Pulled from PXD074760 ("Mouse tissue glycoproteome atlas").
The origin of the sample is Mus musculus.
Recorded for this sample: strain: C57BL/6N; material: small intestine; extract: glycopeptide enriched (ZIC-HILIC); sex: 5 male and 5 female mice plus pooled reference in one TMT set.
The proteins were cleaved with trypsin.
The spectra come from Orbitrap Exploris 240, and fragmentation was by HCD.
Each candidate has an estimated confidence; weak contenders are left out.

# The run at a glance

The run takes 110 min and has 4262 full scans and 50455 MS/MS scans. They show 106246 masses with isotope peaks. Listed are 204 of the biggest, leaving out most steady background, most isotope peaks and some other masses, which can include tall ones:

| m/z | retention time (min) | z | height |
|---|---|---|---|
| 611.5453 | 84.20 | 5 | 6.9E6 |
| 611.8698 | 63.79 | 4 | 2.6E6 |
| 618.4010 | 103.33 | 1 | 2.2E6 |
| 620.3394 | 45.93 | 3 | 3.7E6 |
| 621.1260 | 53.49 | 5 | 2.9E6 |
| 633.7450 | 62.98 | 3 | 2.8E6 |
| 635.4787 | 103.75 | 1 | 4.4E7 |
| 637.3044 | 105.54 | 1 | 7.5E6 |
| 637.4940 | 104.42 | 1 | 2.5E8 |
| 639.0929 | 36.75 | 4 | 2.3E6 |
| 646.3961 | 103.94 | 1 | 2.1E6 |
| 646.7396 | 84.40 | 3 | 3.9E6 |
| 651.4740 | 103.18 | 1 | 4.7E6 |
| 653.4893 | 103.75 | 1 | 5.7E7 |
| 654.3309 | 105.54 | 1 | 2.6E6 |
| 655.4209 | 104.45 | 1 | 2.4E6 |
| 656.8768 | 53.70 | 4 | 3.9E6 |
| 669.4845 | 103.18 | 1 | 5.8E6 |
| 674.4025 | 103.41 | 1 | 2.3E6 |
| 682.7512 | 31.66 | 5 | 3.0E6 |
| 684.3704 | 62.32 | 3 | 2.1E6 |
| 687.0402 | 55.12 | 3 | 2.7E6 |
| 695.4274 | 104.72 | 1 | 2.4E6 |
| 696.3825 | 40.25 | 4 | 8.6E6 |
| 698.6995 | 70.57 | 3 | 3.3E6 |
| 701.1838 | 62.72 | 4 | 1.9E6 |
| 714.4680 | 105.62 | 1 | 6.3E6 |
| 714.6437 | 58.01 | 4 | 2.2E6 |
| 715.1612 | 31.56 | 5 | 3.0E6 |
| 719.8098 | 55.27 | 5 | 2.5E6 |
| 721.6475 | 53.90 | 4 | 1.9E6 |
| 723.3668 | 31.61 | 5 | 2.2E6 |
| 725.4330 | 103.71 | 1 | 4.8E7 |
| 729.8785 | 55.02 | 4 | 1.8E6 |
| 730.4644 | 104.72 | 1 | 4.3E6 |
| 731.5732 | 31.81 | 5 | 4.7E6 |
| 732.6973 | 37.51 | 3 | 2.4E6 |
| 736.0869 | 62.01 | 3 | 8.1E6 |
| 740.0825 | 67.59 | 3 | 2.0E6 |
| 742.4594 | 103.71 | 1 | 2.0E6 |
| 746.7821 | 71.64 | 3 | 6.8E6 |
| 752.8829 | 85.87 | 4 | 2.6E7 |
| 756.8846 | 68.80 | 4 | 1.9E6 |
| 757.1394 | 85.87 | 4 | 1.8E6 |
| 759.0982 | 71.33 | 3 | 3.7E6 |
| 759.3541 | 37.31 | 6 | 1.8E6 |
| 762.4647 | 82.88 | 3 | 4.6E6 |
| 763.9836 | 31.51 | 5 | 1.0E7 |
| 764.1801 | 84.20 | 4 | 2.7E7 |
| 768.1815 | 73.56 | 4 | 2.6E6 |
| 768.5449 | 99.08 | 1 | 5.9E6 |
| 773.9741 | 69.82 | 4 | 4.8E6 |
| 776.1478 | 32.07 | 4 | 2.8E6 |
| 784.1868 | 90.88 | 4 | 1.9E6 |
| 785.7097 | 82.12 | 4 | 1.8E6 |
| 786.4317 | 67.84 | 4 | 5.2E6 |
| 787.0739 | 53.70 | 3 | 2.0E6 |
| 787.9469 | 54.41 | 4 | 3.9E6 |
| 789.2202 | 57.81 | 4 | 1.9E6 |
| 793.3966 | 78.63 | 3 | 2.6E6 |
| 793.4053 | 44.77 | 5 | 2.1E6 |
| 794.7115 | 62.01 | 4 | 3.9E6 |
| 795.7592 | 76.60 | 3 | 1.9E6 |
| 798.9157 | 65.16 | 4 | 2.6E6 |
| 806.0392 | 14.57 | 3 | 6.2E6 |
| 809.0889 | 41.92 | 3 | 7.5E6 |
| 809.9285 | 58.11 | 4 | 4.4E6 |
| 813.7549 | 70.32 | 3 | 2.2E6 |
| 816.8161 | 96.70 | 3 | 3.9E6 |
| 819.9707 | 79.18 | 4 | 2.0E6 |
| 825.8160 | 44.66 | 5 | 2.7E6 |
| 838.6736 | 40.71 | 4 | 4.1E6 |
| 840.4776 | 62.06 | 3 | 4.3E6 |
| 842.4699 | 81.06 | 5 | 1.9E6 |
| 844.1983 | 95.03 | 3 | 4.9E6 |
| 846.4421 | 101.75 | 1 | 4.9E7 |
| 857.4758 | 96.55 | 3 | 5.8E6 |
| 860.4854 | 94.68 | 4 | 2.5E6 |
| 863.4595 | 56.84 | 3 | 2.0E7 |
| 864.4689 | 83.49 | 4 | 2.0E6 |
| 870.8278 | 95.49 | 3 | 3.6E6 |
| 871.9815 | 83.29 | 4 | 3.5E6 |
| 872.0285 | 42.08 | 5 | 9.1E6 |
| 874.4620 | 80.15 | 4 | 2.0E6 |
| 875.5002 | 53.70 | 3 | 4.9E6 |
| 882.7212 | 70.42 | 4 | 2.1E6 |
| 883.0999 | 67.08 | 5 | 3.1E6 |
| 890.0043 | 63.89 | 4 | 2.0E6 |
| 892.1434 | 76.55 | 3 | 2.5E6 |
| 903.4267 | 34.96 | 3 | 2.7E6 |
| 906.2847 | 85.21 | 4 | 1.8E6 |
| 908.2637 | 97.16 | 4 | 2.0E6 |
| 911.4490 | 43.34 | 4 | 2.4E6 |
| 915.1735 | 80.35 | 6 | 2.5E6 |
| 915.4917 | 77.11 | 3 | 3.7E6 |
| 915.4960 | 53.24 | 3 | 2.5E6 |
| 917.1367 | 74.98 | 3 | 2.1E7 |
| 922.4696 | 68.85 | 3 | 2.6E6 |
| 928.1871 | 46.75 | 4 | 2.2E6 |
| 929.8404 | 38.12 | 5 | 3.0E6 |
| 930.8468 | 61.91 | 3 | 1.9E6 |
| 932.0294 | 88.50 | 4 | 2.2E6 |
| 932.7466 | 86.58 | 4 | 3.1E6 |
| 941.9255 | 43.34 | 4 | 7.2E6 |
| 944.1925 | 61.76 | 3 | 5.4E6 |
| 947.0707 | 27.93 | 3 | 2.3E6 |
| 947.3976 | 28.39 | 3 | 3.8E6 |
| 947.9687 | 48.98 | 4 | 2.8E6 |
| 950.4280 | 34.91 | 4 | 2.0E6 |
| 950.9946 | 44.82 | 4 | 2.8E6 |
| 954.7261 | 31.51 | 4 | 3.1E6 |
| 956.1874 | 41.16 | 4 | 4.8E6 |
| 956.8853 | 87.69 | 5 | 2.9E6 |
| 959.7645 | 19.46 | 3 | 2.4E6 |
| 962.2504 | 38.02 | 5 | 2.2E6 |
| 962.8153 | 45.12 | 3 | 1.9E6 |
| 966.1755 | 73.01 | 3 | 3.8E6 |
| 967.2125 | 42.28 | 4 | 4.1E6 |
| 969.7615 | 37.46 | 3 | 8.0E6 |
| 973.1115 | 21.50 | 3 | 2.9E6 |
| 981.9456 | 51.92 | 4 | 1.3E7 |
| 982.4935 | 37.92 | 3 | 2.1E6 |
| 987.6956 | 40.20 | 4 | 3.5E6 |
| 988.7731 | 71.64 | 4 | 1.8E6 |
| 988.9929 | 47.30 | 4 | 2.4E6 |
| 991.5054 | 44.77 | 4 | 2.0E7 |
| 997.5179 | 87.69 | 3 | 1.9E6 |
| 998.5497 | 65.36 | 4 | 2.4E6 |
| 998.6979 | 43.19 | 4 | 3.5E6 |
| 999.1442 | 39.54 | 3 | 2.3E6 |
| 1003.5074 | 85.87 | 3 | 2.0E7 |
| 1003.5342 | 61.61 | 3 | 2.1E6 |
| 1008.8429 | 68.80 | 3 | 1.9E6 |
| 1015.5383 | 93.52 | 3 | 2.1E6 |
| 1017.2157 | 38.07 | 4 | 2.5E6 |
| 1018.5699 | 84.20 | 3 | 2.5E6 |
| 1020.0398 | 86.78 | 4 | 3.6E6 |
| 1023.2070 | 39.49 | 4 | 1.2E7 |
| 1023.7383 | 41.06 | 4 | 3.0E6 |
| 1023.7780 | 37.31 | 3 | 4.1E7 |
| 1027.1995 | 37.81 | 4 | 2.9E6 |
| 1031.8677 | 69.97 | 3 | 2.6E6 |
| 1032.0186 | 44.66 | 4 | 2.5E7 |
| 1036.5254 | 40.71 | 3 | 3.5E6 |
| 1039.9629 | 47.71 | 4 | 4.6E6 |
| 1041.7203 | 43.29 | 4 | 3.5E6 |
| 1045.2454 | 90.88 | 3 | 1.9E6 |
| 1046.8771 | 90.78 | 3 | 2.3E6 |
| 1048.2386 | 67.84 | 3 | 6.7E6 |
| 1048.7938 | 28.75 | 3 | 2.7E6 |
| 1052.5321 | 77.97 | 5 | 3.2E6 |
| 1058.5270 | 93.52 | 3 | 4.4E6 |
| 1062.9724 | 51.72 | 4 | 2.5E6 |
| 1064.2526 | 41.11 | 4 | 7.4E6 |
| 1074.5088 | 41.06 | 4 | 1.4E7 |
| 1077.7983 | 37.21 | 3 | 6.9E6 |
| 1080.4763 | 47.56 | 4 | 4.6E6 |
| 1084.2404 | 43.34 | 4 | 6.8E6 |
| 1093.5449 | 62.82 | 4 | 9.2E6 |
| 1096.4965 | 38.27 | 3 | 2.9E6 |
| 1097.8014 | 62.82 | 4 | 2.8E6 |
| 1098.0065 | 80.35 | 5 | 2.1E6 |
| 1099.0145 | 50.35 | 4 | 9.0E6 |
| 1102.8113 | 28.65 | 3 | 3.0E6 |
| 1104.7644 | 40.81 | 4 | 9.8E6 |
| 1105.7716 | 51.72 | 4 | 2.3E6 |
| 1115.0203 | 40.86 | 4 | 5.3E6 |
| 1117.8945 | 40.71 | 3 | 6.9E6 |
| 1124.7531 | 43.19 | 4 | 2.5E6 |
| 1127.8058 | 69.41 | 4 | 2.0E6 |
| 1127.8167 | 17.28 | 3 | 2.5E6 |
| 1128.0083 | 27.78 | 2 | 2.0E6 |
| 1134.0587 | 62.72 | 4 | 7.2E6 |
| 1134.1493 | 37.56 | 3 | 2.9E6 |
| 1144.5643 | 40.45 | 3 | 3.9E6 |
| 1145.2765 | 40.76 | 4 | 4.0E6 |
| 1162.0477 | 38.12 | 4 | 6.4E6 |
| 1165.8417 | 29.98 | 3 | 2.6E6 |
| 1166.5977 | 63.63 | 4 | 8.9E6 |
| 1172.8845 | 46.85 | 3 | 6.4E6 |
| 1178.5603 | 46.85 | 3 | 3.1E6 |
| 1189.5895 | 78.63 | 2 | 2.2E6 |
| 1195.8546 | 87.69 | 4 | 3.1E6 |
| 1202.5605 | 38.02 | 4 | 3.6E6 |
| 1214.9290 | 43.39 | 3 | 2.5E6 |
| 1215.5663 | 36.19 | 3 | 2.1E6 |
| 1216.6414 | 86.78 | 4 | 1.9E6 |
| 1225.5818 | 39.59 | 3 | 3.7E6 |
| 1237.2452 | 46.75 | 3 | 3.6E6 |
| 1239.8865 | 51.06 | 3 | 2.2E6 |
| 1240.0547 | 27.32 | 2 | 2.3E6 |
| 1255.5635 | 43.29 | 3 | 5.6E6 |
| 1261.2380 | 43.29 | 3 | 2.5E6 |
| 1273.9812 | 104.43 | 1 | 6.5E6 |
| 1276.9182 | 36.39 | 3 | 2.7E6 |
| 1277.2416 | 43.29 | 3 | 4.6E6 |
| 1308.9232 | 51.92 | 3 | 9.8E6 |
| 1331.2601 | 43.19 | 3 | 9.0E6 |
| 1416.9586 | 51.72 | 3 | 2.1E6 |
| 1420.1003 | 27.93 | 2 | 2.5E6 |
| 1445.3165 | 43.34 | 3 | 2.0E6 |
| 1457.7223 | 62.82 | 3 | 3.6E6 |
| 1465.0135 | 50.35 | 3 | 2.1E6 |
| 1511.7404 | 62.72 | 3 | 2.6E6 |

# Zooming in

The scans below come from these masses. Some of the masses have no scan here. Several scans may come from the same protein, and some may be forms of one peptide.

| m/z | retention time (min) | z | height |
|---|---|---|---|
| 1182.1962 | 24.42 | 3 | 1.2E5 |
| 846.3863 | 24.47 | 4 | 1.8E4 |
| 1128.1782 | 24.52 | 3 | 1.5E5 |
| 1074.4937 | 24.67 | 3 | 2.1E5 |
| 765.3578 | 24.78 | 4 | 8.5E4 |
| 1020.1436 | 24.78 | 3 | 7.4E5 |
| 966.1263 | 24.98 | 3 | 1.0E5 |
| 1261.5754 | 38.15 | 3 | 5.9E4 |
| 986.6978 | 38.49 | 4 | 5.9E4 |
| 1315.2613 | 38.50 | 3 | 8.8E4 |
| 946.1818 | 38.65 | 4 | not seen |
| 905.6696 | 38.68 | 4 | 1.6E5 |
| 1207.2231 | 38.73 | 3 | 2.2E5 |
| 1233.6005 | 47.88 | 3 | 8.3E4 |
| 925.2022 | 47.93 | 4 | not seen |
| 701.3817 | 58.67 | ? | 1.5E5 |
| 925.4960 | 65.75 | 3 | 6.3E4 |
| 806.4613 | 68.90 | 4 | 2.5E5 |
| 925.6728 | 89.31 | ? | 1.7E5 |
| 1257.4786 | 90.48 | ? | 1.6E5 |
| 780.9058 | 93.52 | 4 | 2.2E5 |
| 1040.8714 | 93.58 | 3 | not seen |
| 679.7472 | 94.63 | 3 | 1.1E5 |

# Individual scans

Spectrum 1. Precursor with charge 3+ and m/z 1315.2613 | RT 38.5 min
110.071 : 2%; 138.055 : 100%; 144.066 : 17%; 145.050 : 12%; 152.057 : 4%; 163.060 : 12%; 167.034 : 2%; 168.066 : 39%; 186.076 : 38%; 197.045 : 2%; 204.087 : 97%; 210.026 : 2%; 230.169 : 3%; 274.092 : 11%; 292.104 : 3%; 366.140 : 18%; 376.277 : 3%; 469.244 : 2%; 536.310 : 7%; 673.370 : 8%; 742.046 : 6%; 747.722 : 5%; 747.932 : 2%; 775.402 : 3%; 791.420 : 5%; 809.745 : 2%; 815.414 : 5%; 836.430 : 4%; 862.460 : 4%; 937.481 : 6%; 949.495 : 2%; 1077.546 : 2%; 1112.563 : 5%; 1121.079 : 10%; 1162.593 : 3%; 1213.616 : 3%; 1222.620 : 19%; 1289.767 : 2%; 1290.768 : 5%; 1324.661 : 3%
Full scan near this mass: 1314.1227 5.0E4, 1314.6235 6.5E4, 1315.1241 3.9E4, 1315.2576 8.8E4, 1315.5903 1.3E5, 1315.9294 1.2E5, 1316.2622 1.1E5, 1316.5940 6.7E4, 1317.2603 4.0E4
Annotation:
| m/z | ion |
|---|---|
| 138.055 | ox HexNAc fragment |
| 204.087 | ox HexNAc |
| 168.066 | ox HexNAc-2H2O |
| 186.076 | ox HexNAc-H2O |
| 1222.620 | Y1++ |
| 366.140 | ox HexHexNAc |
| 144.066 | ox HexNAc fragment |
| 1121.079 | Y0++ |
| 673.370 | y3+ |
| 536.310 | y2+ |
| 937.481 | y5+ |
| 815.414 | Y1+++ |
| 791.420 | b5+ |
| 747.722 | Y0+++ |
| 862.460 | b6+ |
| 836.430 | y4+ |
| 376.277 | y1+ |
| 949.495 | b7+ |
| 469.244 | y5++ |
| 1077.546 | b8+ |
| 110.071 | immonium H |
Assignment: [TMT6plex]-LMSTEASQNITYHC[Carbamidomethyl]K[TMT6plex], glycosylated (about 1703 Da of glycan, composition uncertain)
How sure: 0.90
Not ruled out: none in contention

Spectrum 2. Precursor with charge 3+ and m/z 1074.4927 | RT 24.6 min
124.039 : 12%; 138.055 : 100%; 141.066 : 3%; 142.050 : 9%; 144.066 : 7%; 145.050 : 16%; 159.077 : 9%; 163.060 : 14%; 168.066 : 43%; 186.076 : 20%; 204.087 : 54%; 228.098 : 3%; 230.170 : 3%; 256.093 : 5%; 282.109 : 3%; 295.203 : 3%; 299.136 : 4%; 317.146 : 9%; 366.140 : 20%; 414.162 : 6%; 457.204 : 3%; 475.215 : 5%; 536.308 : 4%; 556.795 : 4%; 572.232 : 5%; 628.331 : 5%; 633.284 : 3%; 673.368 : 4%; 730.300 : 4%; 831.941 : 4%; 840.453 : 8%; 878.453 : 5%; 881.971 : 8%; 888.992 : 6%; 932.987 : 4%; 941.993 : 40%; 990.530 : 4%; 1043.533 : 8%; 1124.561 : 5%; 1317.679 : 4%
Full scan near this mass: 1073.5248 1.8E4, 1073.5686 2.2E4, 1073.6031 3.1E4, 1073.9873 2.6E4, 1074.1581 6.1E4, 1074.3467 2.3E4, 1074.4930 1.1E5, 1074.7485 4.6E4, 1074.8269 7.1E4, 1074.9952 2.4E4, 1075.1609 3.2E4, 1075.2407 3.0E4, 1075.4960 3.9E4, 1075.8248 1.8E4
Annotation:
| m/z | ion |
|---|---|
| 138.055 | ox HexNAc fragment |
| 204.087 | ox HexNAc |
| 168.066 | ox HexNAc-2H2O |
| 941.993 | Y1++ |
| 366.140 | ox HexHexNAc |
| 186.076 | ox HexNAc-H2O |
| 1043.533 | Y2++ |
| 840.453 | Y0++ |
| 144.066 | ox HexNAc fragment |
| 1124.561 | Y3++ |
| 628.331 | Y1+++ |
| 536.308 | y2+ |
| 673.368 | y3+ |
| 230.170 | tag ion |
Assignment: [TMT6plex]-ASQNITYHC[Carbamidomethyl]K[TMT6plex] carrying about 1541 Da of N-glycan of unsettled composition, taking the precursor as the M+1 isotope peak
How sure: 0.90
Not ruled out: none in contention

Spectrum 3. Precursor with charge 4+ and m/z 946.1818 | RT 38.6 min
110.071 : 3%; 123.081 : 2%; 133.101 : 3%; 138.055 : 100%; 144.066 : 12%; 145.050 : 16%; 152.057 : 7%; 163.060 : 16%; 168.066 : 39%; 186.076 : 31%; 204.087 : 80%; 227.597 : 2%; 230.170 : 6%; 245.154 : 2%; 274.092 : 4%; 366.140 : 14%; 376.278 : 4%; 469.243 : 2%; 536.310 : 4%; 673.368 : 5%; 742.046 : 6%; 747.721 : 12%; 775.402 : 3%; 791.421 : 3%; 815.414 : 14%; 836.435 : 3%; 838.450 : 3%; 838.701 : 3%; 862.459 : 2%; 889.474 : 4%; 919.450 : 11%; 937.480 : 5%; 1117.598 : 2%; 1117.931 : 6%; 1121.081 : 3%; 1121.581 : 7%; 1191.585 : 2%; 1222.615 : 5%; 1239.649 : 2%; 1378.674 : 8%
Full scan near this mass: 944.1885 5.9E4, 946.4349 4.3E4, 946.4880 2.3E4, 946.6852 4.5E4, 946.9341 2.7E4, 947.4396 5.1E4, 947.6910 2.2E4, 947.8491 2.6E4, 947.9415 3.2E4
Annotation:
| m/z | ion |
|---|---|
| 138.055 | ox HexNAc fragment |
| 204.087 | ox HexNAc |
| 168.066 | ox HexNAc-2H2O |
| 186.076 | ox HexNAc-H2O |
| 815.414 | Y1+++ |
| 366.140 | ox HexHexNAc |
| 144.066 | ox HexNAc fragment |
| 747.721 | Y0+++ |
| 1121.581 | Y0++ isotope |
| 230.170 | tag ion |
| 1222.615 | Y1++ |
| 937.480 | y5+ |
| 673.368 | y3+ |
| 376.278 | y1+ |
| 536.310 | y2+ |
| 1121.081 | Y0++ |
| 110.071 | immonium H |
| 791.421 | b5+ |
| 836.435 | y4+ |
| 862.459 | b6+ |
| 469.243 | y5++ |
| 1191.585 | b9+ |
Assignment: [TMT6plex]-LMSTEASQNITYHC[Carbamidomethyl]K[TMT6plex] with an N-glycan of about 1541 Da, composition not settled
How sure: 0.90
Not ruled out: none in contention

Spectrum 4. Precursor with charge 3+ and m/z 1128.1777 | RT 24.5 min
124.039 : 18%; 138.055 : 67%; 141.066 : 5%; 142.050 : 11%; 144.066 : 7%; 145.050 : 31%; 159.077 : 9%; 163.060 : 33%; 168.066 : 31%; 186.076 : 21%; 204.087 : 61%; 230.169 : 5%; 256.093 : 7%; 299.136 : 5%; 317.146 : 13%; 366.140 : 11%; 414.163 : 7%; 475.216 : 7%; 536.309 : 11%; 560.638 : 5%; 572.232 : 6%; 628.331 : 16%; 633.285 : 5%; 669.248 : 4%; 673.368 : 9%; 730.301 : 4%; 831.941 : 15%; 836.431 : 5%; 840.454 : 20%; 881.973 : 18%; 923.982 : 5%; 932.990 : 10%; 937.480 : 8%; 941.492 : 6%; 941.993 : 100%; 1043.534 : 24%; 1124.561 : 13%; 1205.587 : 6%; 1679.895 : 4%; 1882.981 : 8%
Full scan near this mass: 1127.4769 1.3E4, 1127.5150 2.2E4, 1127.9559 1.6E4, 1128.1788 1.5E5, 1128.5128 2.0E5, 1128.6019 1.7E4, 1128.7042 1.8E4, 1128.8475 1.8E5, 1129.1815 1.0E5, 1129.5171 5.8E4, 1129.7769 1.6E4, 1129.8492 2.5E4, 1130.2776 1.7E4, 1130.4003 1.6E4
Annotation:
| m/z | ion |
|---|---|
| 941.993 | Y1++ |
| 138.055 | ox HexNAc fragment |
| 204.087 | ox HexNAc |
| 168.066 | ox HexNAc-2H2O |
| 1043.534 | Y2++ |
| 186.076 | ox HexNAc-H2O |
| 840.454 | Y0++ |
| 628.331 | Y1+++ |
| 1124.561 | Y3++ |
| 536.309 | y2+ |
| 366.140 | ox HexHexNAc |
| 673.368 | y3+ |
| 937.480 | y5+ |
| 1882.981 | Y1+ |
| 144.066 | ox HexNAc fragment |
| 1205.587 | Y4++ |
| 836.431 | y4+ |
| 560.638 | Y0+++ |
| 230.169 | tag ion |
| 1679.895 | Y0+ |
Assignment: [TMT6plex]-ASQNITYHC[Carbamidomethyl]K[TMT6plex] carrying about 1703 Da of N-glycan of unsettled composition
How sure: 0.90
Not ruled out: none in contention

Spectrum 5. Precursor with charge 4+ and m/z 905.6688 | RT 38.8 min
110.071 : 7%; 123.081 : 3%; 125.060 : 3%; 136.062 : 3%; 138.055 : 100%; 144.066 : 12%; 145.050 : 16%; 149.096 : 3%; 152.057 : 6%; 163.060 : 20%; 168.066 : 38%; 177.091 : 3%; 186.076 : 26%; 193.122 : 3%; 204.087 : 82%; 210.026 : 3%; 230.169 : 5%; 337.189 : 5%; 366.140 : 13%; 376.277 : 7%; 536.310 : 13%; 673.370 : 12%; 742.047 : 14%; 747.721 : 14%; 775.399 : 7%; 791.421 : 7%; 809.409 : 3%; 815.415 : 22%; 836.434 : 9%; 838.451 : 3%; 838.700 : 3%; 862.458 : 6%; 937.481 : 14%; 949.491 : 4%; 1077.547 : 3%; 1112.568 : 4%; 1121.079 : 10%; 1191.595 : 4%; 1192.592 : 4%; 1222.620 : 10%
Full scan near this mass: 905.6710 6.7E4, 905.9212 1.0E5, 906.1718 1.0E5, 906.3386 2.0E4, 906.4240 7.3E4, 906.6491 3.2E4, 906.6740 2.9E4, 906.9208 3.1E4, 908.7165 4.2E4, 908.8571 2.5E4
Annotation:
| m/z | ion |
|---|---|
| 138.055 | ox HexNAc fragment |
| 204.087 | ox HexNAc |
| 168.066 | ox HexNAc-2H2O |
| 186.076 | ox HexNAc-H2O |
| 815.415 | Y1+++ |
| 747.721 | Y0+++ |
| 937.481 | y5+ |
| 366.140 | ox HexHexNAc |
| 536.310 | y2+ |
| 673.370 | y3+ |
| 144.066 | ox HexNAc fragment |
| 1121.079 | Y0++ |
| 1222.620 | Y1++ |
| 836.434 | y4+ |
| 791.421 | b5+ |
| 110.071 | immonium H |
| 376.277 | y1+ |
| 862.458 | b6+ |
| 337.189 | y3++ |
| 949.491 | b7+ |
| 1192.592 | b9+ isotope |
| 1191.595 | b9+ |
| 1077.547 | b8+ |
Assignment: [TMT6plex]-LMSTEASQNITYHC[Carbamidomethyl]K[TMT6plex] plus an N-glycan near 1379 Da; its composition is open
How sure: 0.90
Not ruled out: none in contention

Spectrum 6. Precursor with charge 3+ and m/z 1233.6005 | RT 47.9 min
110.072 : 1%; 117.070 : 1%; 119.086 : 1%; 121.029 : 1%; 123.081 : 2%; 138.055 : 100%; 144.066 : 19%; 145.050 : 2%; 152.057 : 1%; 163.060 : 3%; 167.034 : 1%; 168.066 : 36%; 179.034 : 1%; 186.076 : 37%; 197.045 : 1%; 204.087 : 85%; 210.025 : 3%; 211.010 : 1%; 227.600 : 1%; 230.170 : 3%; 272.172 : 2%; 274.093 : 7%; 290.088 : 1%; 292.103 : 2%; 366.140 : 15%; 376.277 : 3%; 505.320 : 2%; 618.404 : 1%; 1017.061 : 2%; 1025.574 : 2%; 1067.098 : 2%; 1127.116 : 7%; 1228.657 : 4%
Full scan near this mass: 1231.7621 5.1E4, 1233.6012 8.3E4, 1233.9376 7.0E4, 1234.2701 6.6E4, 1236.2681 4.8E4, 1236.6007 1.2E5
Annotation:
| m/z | ion |
|---|---|
| 138.055 | ox HexNAc fragment |
| 204.087 | ox HexNAc |
| 186.076 | ox HexNAc-H2O |
| 168.066 | ox HexNAc-2H2O |
| 144.066 | ox HexNAc fragment |
| 366.140 | ox HexHexNAc |
| 1127.116 | Y1++ |
| 1228.657 | Y2++ |
| 376.277 | y1+ |
| 230.170 | tag ion |
| 505.320 | y2+ |
| 1025.574 | Y0++ |
| 618.404 | y3+ |
Assignment: [TMT6plex]-ESNSTSLTQAALLEK[TMT6plex] carrying about 1648 Da of N-glycan of unsettled composition, taking the precursor as the M+1 isotope peak
How sure: 0.90
Not ruled out: none in contention

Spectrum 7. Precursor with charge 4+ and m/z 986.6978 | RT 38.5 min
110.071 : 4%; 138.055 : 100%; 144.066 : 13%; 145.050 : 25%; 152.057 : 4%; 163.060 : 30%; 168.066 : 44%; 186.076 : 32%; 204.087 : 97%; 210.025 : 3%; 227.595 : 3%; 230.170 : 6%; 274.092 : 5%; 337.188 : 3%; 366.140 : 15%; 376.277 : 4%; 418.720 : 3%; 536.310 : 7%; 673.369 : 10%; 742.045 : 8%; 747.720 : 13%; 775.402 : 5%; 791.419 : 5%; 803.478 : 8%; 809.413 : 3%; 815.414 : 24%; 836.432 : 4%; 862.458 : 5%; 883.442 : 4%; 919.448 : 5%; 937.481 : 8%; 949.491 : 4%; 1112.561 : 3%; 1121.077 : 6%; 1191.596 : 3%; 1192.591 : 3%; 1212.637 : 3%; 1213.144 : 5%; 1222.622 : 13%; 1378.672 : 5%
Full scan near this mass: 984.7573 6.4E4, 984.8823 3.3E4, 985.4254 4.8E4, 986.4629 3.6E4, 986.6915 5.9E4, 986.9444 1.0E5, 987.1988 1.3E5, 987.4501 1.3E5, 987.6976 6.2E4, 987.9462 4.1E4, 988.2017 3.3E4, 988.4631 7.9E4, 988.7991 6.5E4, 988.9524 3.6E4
Annotation:
| m/z | ion |
|---|---|
| 138.055 | ox HexNAc fragment |
| 204.087 | ox HexNAc |
| 168.066 | ox HexNAc-2H2O |
| 186.076 | ox HexNAc-H2O |
| 815.414 | Y1+++ |
| 366.140 | ox HexHexNAc |
| 144.066 | ox HexNAc fragment |
| 747.720 | Y0+++ |
| 1222.622 | Y1++ |
| 673.369 | y3+ |
| 937.481 | y5+ |
| 536.310 | y2+ |
| 230.170 | tag ion |
| 1121.077 | Y0++ |
| 791.419 | b5+ |
| 862.458 | b6+ |
| 836.432 | y4+ |
| 110.071 | immonium H |
| 949.491 | b7+ |
| 376.277 | y1+ |
| 337.188 | y3++ |
| 1192.591 | b9+ isotope |
| 1191.596 | b9+ |
| 418.720 | y4++ |
Assignment: [TMT6plex]-LMSTEASQNITYHC[Carbamidomethyl]K[TMT6plex], glycosylated (about 1703 Da of glycan, composition uncertain)
How sure: 0.90
Not ruled out: none in contention

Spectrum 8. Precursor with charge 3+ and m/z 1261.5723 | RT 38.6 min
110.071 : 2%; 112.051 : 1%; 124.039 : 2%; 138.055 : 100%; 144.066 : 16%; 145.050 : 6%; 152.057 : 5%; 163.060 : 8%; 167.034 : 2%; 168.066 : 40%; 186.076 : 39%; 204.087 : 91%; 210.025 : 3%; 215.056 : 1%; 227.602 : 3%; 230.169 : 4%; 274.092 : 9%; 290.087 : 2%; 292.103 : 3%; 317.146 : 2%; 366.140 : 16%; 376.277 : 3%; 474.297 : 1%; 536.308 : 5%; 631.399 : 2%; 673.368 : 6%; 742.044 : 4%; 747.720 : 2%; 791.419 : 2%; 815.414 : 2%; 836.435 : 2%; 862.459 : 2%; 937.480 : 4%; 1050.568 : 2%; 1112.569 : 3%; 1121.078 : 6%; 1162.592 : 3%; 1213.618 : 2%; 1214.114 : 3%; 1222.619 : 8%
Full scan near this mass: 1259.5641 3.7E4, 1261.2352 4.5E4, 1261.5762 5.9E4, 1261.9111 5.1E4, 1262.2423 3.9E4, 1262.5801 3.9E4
Annotation:
| m/z | ion |
|---|---|
| 138.055 | ox HexNAc fragment |
| 204.087 | ox HexNAc |
| 168.066 | ox HexNAc-2H2O |
| 186.076 | ox HexNAc-H2O |
| 366.140 | ox HexHexNAc |
| 144.066 | ox HexNAc fragment |
| 1222.619 | Y1++ |
| 1121.078 | Y0++ |
| 673.368 | y3+ |
| 536.308 | y2+ |
| 937.480 | y5+ |
| 230.169 | tag ion |
| 376.277 | y1+ |
| 815.414 | Y1+++ |
| 747.720 | Y0+++ |
| 836.435 | y4+ |
| 862.459 | b6+ |
| 791.419 | b5+ |
| 110.071 | immonium H |
| 1050.568 | y6+ |
| 474.297 | b2+ |
Assignment: [TMT6plex]-LMSTEASQNITYHC[Carbamidomethyl]K[TMT6plex], glycosylated (about 1541 Da of glycan, composition uncertain), taking the precursor as the M+1 isotope peak
How sure: 0.90
Not ruled out: none in contention

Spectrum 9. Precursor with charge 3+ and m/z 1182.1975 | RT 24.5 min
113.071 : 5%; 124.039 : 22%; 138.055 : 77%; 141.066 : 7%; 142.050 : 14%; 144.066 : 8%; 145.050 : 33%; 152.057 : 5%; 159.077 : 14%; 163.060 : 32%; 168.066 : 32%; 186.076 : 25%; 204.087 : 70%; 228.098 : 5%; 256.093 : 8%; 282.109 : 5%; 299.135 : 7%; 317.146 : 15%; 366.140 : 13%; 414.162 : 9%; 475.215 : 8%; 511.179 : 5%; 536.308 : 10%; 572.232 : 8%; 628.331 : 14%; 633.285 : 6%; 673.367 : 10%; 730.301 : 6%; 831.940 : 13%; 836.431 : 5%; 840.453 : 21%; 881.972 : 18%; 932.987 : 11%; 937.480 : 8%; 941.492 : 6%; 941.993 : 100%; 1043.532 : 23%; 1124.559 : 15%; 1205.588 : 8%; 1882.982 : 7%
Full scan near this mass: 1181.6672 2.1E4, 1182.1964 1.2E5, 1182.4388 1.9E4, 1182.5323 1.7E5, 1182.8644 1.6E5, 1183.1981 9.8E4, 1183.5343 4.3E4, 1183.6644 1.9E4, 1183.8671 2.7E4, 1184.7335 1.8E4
Annotation:
| m/z | ion |
|---|---|
| 941.993 | Y1++ |
| 138.055 | ox HexNAc fragment |
| 204.087 | ox HexNAc |
| 168.066 | ox HexNAc-2H2O |
| 186.076 | ox HexNAc-H2O |
| 1043.532 | Y2++ |
| 840.453 | Y0++ |
| 1124.559 | Y3++ |
| 628.331 | Y1+++ |
| 366.140 | ox HexHexNAc |
| 673.367 | y3+ |
| 536.308 | y2+ |
| 144.066 | ox HexNAc fragment |
| 937.480 | y5+ |
| 1205.588 | Y4++ |
| 1882.982 | Y1+ |
| 836.431 | y4+ |
Assignment: [TMT6plex]-ASQNITYHC[Carbamidomethyl]K[TMT6plex] with an N-glycan of about 1865 Da, composition not settled
How sure: 0.90
Not ruled out: none in contention

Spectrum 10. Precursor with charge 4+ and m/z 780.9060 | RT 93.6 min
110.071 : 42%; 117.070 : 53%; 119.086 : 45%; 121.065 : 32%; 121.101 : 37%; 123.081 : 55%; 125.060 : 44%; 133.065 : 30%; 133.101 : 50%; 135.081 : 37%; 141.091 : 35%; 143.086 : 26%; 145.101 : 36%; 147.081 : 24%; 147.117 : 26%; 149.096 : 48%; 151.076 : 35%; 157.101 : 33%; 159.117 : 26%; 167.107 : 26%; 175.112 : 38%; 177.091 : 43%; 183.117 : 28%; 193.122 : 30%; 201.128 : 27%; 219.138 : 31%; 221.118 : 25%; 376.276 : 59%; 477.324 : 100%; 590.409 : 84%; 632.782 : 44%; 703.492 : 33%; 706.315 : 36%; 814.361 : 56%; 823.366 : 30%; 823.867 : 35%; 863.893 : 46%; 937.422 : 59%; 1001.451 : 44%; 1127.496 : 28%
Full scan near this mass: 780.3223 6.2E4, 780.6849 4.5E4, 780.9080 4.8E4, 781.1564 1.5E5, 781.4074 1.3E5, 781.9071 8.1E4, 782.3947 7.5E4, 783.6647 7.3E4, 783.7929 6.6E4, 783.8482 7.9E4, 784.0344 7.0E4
Annotation:
| m/z | ion |
|---|---|
| 477.324 | y2+ |
| 590.409 | y3+ |
| 376.276 | y1+ |
| 937.422 | b13++ |
| 814.361 | b11-H2O++ |
| 863.893 | b12-H2O++ |
| 1001.451 | b14++ |
| 632.782 | b8++ |
| 110.071 | immonium H |
| 706.315 | b9++ |
| 823.867 | b11++ isotope |
| 703.492 | y4+ |
| 823.366 | b11++ |
| 1127.496 | b7+ |
Assignment: [TMT6plex]-VMYMDEEHFFSVEQITAMLLTK[TMT6plex]
How sure: 0.90
Not ruled out: none in contention

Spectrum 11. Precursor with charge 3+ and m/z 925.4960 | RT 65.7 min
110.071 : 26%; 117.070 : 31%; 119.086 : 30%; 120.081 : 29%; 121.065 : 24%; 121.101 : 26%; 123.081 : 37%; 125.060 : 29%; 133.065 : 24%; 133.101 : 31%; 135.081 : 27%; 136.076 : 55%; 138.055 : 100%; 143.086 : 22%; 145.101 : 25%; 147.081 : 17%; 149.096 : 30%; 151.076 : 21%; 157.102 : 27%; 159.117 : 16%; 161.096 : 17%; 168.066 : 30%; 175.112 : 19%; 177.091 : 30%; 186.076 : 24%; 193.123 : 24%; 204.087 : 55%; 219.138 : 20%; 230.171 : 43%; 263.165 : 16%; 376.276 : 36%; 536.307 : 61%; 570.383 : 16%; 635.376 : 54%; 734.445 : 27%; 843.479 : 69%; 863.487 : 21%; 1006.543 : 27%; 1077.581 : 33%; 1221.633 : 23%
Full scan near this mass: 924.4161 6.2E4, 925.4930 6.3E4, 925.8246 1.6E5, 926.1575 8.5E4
Annotation:
| m/z | ion |
|---|---|
| 843.479 | b6+ |
| 536.307 | y2+ |
| 136.076 | immonium Y |
| 635.376 | y3+ |
| 230.171 | tag ion |
| 376.276 | y1+ |
| 1077.581 | b8+ |
| 120.081 | immonium F |
| 734.445 | y4+ |
| 1006.543 | b7+ |
| 1221.633 | b10+ |
| 863.487 | y5+ |
| 570.383 | b3+ |
Assignment: [TMT6plex]-VQITGDYASGVTVEDFEVVC[Carbamidomethyl]K[TMT6plex]
How sure: 0.99
Not ruled out: none in contention

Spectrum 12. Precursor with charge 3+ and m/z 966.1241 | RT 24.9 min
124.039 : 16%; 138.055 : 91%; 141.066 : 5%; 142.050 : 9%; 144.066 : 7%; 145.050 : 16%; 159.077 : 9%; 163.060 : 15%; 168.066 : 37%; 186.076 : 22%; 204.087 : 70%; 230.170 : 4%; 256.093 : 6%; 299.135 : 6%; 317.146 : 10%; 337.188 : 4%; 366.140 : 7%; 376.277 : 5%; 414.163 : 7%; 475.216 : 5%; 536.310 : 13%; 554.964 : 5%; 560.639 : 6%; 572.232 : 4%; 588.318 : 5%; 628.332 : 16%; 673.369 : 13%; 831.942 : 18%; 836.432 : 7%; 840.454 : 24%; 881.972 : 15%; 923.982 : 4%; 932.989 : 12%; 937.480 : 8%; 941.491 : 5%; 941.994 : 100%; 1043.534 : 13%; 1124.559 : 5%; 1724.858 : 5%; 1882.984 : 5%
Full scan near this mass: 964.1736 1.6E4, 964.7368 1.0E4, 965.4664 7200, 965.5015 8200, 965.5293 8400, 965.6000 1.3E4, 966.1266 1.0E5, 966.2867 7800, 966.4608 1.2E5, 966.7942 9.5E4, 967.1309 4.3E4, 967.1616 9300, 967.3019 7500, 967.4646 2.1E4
Annotation:
| m/z | ion |
|---|---|
| 941.994 | Y1++ |
| 138.055 | ox HexNAc fragment |
| 204.087 | ox HexNAc |
| 168.066 | ox HexNAc-2H2O |
| 840.454 | Y0++ |
| 186.076 | ox HexNAc-H2O |
| 628.332 | Y1+++ |
| 1043.534 | Y2++ |
| 536.310 | y2+ |
| 673.369 | y3+ |
| 937.480 | y5+ |
| 366.140 | ox HexHexNAc |
| 144.066 | ox HexNAc fragment |
| 836.432 | y4+ |
| 560.639 | Y0+++ |
| 1124.559 | Y3++ |
| 376.277 | y1+ |
| 1882.984 | Y1+ |
| 337.188 | y3++ |
| 230.170 | tag ion |
Assignment: [TMT6plex]-ASQNITYHC[Carbamidomethyl]K[TMT6plex] with an N-glycan of about 1216 Da, composition not settled
How sure: 0.90
Not ruled out: none in contention

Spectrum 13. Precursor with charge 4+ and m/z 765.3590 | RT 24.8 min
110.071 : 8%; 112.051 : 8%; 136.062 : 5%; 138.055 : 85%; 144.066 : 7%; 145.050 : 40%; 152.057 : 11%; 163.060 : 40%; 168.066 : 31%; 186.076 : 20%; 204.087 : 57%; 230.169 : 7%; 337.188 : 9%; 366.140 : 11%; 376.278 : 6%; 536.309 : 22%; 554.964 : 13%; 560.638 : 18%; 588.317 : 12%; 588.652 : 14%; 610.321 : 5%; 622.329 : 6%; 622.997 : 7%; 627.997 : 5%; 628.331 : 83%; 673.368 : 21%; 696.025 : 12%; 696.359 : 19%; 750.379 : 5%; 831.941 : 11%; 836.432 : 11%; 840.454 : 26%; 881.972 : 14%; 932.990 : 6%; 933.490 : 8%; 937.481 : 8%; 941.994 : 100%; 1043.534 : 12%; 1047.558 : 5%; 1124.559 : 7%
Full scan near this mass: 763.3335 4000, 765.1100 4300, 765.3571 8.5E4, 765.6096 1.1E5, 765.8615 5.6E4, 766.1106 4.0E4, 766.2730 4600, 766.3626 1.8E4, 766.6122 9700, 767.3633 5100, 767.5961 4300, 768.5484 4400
Annotation:
| m/z | ion |
|---|---|
| 941.994 | Y1++ |
| 138.055 | ox HexNAc fragment |
| 628.331 | Y1+++ |
| 204.087 | ox HexNAc |
| 168.066 | ox HexNAc-2H2O |
| 840.454 | Y0++ |
| 536.309 | y2+ |
| 673.368 | y3+ |
| 186.076 | ox HexNAc-H2O |
| 696.359 | Y2+++ isotope |
| 560.638 | Y0+++ |
| 696.025 | Y2+++ |
| 1043.534 | Y2++ |
| 836.432 | y4+ |
| 366.140 | ox HexHexNAc |
| 337.188 | y3++ |
| 937.481 | y5+ |
| 110.071 | immonium H |
| 144.066 | ox HexNAc fragment |
| 1124.559 | Y3++ |
| 230.169 | tag ion |
| 376.278 | y1+ |
Assignment: [TMT6plex]-ASQNITYHC[Carbamidomethyl]K[TMT6plex], glycosylated (about 1379 Da of glycan, composition uncertain)
How sure: 0.90
Not ruled out: none in contention

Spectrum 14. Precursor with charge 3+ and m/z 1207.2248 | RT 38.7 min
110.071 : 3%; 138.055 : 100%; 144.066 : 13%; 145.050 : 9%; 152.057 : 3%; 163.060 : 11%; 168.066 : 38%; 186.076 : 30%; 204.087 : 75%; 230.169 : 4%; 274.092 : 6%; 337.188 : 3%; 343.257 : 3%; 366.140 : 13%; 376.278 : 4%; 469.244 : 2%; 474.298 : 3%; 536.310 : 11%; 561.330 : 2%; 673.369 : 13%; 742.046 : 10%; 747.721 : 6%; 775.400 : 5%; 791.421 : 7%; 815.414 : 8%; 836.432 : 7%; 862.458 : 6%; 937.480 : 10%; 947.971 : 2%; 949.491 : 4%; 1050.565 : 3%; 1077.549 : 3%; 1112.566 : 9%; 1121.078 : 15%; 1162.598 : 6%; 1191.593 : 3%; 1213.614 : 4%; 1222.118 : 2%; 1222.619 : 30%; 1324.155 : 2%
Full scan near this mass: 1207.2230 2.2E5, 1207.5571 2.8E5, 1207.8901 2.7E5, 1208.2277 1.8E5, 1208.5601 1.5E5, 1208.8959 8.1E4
Annotation:
| m/z | ion |
|---|---|
| 138.055 | ox HexNAc fragment |
| 204.087 | ox HexNAc |
| 168.066 | ox HexNAc-2H2O |
| 186.076 | ox HexNAc-H2O |
| 1222.619 | Y1++ |
| 1121.078 | Y0++ |
| 144.066 | ox HexNAc fragment |
| 366.140 | ox HexHexNAc |
| 673.369 | y3+ |
| 536.310 | y2+ |
| 937.480 | y5+ |
| 815.414 | Y1+++ |
| 836.432 | y4+ |
| 791.421 | b5+ |
| 862.458 | b6+ |
| 747.721 | Y0+++ |
| 230.169 | tag ion |
| 949.491 | b7+ |
| 376.278 | y1+ |
| 474.298 | b2+ |
| 343.257 | b1+ |
| 1077.549 | b8+ |
| 1050.565 | y6+ |
| 110.071 | immonium H |
| 1191.593 | b9+ |
| 337.188 | y3++ |
| 1324.155 | Y2++ |
| 469.244 | y5++ |
| 561.330 | b3+ |
Assignment: [TMT6plex]-LMSTEASQNITYHC[Carbamidomethyl]K[TMT6plex], glycosylated (about 1379 Da of glycan, composition uncertain)
How sure: 0.90
Not ruled out: none in contention

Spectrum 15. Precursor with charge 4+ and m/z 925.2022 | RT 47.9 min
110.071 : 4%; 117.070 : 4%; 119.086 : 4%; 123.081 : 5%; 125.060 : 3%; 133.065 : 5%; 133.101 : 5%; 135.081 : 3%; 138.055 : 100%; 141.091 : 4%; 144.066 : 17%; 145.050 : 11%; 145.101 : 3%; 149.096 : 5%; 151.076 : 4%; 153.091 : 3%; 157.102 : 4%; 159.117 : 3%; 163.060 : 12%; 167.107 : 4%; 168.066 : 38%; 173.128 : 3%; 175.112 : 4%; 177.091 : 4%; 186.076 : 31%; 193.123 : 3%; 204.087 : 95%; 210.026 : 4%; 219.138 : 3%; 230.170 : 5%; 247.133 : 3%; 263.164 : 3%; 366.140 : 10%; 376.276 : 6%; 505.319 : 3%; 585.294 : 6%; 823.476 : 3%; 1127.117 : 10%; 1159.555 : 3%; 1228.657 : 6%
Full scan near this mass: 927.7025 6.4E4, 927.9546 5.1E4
Annotation: none
Assignment: unassigned

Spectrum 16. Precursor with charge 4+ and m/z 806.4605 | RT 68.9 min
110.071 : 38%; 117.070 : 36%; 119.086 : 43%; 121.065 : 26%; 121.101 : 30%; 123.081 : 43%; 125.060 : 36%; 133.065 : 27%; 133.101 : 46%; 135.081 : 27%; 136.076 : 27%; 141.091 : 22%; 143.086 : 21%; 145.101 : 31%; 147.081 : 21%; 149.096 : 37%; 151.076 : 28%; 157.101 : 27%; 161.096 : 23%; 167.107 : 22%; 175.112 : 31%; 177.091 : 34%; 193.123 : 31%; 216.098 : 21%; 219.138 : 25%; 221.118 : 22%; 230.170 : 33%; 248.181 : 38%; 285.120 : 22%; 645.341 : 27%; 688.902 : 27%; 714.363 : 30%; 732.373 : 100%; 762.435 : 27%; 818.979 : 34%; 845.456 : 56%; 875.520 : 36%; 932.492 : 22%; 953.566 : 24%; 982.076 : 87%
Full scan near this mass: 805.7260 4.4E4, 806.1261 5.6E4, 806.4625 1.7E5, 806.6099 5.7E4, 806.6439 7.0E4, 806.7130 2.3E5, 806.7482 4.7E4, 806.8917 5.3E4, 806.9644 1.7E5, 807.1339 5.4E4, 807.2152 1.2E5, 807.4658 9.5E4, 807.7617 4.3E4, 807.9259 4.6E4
Annotation:
| m/z | ion |
|---|---|
| 982.076 | y12++ |
| 845.456 | b6+ |
| 230.170 | tag ion |
| 645.341 | b4+ |
| 932.492 | b7+ |
Assignment: [TMT6plex]-TQADVTSAGLSTFPEFPLELK[TMT6plex]RK[TMT6plex]
How sure: 0.40
Not ruled out: none in contention

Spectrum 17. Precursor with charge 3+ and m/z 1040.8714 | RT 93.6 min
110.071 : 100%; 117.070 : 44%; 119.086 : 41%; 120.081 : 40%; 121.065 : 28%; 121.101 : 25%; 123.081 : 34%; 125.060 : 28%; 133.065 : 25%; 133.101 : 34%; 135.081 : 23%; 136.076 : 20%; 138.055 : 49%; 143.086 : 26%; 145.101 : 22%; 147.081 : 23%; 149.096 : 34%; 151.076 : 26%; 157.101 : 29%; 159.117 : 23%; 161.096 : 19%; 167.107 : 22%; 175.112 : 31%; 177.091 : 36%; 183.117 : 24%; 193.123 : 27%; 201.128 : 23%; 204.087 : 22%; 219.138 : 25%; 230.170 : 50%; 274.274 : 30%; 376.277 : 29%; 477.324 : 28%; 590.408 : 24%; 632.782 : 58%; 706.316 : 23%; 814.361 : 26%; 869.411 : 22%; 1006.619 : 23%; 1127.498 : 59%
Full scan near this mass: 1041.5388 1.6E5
The same neutral mass as scan 10, in a different charge state and at about the same time. Shared peaks include that scan's b7+, b8++, b9++, y1+, y2+ and y3+.
Annotation:
| m/z | ion |
|---|---|
| 110.071 | immonium H |
| 1127.498 | b7+ |
| 632.782 | b8++ |
| 230.170 | tag ion |
| 120.081 | immonium F |
| 376.277 | y1+ |
| 477.324 | y2+ |
| 814.361 | b11-H2O++ |
| 590.408 | y3+ |
| 1006.619 | y7+ |
| 706.316 | b9++ |
| 869.411 | b5+ |
| 136.076 | immonium Y |
Assignment: [TMT6plex]-VMYMDEEHFFSVEQITAMLLTK[TMT6plex]
How sure: 0.90
Not ruled out: none in contention

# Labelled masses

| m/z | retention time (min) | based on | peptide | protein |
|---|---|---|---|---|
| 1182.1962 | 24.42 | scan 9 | [TMT6plex]-ASQNITYHC[Carbamidomethyl]K[TMT6plex] with an N-glycan of about 1865 Da, composition not settled | Col1a1 (or a close relative) |
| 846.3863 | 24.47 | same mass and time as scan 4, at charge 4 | [TMT6plex]-ASQNITYHC[Carbamidomethyl]K[TMT6plex], glycosylated (about 1703 Da of glycan, composition uncertain) | Col1a1 (or a close relative) |
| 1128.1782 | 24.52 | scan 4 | [TMT6plex]-ASQNITYHC[Carbamidomethyl]K[TMT6plex] with an N-glycan of about 1703 Da, composition not settled | Col1a1 (or a close relative) |
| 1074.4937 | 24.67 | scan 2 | [TMT6plex]-ASQNITYHC[Carbamidomethyl]K[TMT6plex] plus an N-glycan near 1541 Da; its composition is open, taking the precursor as the M+1 isotope peak | Col1a1 (or a close relative) |
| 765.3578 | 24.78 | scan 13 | [TMT6plex]-ASQNITYHC[Carbamidomethyl]K[TMT6plex], glycosylated (about 1379 Da of glycan, composition uncertain) | Col1a1 (or a close relative) |
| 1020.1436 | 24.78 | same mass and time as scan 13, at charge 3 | [TMT6plex]-ASQNITYHC[Carbamidomethyl]K[TMT6plex] plus an N-glycan near 1379 Da; its composition is open | Col1a1 (or a close relative) |
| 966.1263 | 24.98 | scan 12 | [TMT6plex]-ASQNITYHC[Carbamidomethyl]K[TMT6plex] plus an N-glycan near 1216 Da; its composition is open | Col1a1 (or a close relative) |
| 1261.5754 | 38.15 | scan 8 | [TMT6plex]-LMSTEASQNITYHC[Carbamidomethyl]K[TMT6plex] plus an N-glycan near 1541 Da; its composition is open, taking the precursor as the M+1 isotope peak | Col1a1 |
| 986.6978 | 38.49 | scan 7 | [TMT6plex]-LMSTEASQNITYHC[Carbamidomethyl]K[TMT6plex] with an N-glycan of about 1703 Da, composition not settled | Col1a1 |
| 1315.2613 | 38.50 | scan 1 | [TMT6plex]-LMSTEASQNITYHC[Carbamidomethyl]K[TMT6plex] plus an N-glycan near 1703 Da; its composition is open | Col1a1 |
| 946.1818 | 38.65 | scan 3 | [TMT6plex]-LMSTEASQNITYHC[Carbamidomethyl]K[TMT6plex] plus an N-glycan near 1541 Da; its composition is open | Col1a1 |
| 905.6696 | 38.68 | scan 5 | [TMT6plex]-LMSTEASQNITYHC[Carbamidomethyl]K[TMT6plex], glycosylated (about 1379 Da of glycan, composition uncertain) | Col1a1 |
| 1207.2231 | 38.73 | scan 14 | [TMT6plex]-LMSTEASQNITYHC[Carbamidomethyl]K[TMT6plex] plus an N-glycan near 1379 Da; its composition is open | Col1a1 |
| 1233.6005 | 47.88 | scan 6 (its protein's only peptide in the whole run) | [TMT6plex]-ESNSTSLTQAALLEK[TMT6plex] with an N-glycan of about 1648 Da, composition not settled, taking the precursor as the M+1 isotope peak | Emilin1 (rests on one peptide) |
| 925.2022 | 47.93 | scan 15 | not assigned | - |
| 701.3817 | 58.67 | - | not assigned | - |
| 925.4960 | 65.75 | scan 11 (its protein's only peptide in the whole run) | [TMT6plex]-VQITGDYASGVTVEDFEVVC[Carbamidomethyl]K[TMT6plex] | Ampd1 (rests on one peptide) |
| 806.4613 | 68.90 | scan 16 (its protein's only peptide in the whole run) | [TMT6plex]-TQADVTSAGLSTFPEFPLELK[TMT6plex]RK[TMT6plex] (only a guess) | Tstd2, if the peptide is right (rests on one peptide) |
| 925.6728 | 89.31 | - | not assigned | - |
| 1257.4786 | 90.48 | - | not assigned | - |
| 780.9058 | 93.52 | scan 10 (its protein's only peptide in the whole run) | [TMT6plex]-VMYMDEEHFFSVEQITAMLLTK[TMT6plex] | Hsph1 (rests on one peptide) |
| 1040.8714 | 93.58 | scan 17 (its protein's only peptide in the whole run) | [TMT6plex]-VMYMDEEHFFSVEQITAMLLTK[TMT6plex] | Hsph1 (rests on one peptide) |
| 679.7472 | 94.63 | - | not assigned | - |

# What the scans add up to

- Scans 1, 2, 3, 4, 5, 7, 8, 9, 12, 13 and 14: 2 peptides of Collagen alpha-1(I) chain (Col1a1, P11087). These scans cover residues 1346-1360 of its 1453 residues. 1 of the peptides could also come from a close relative.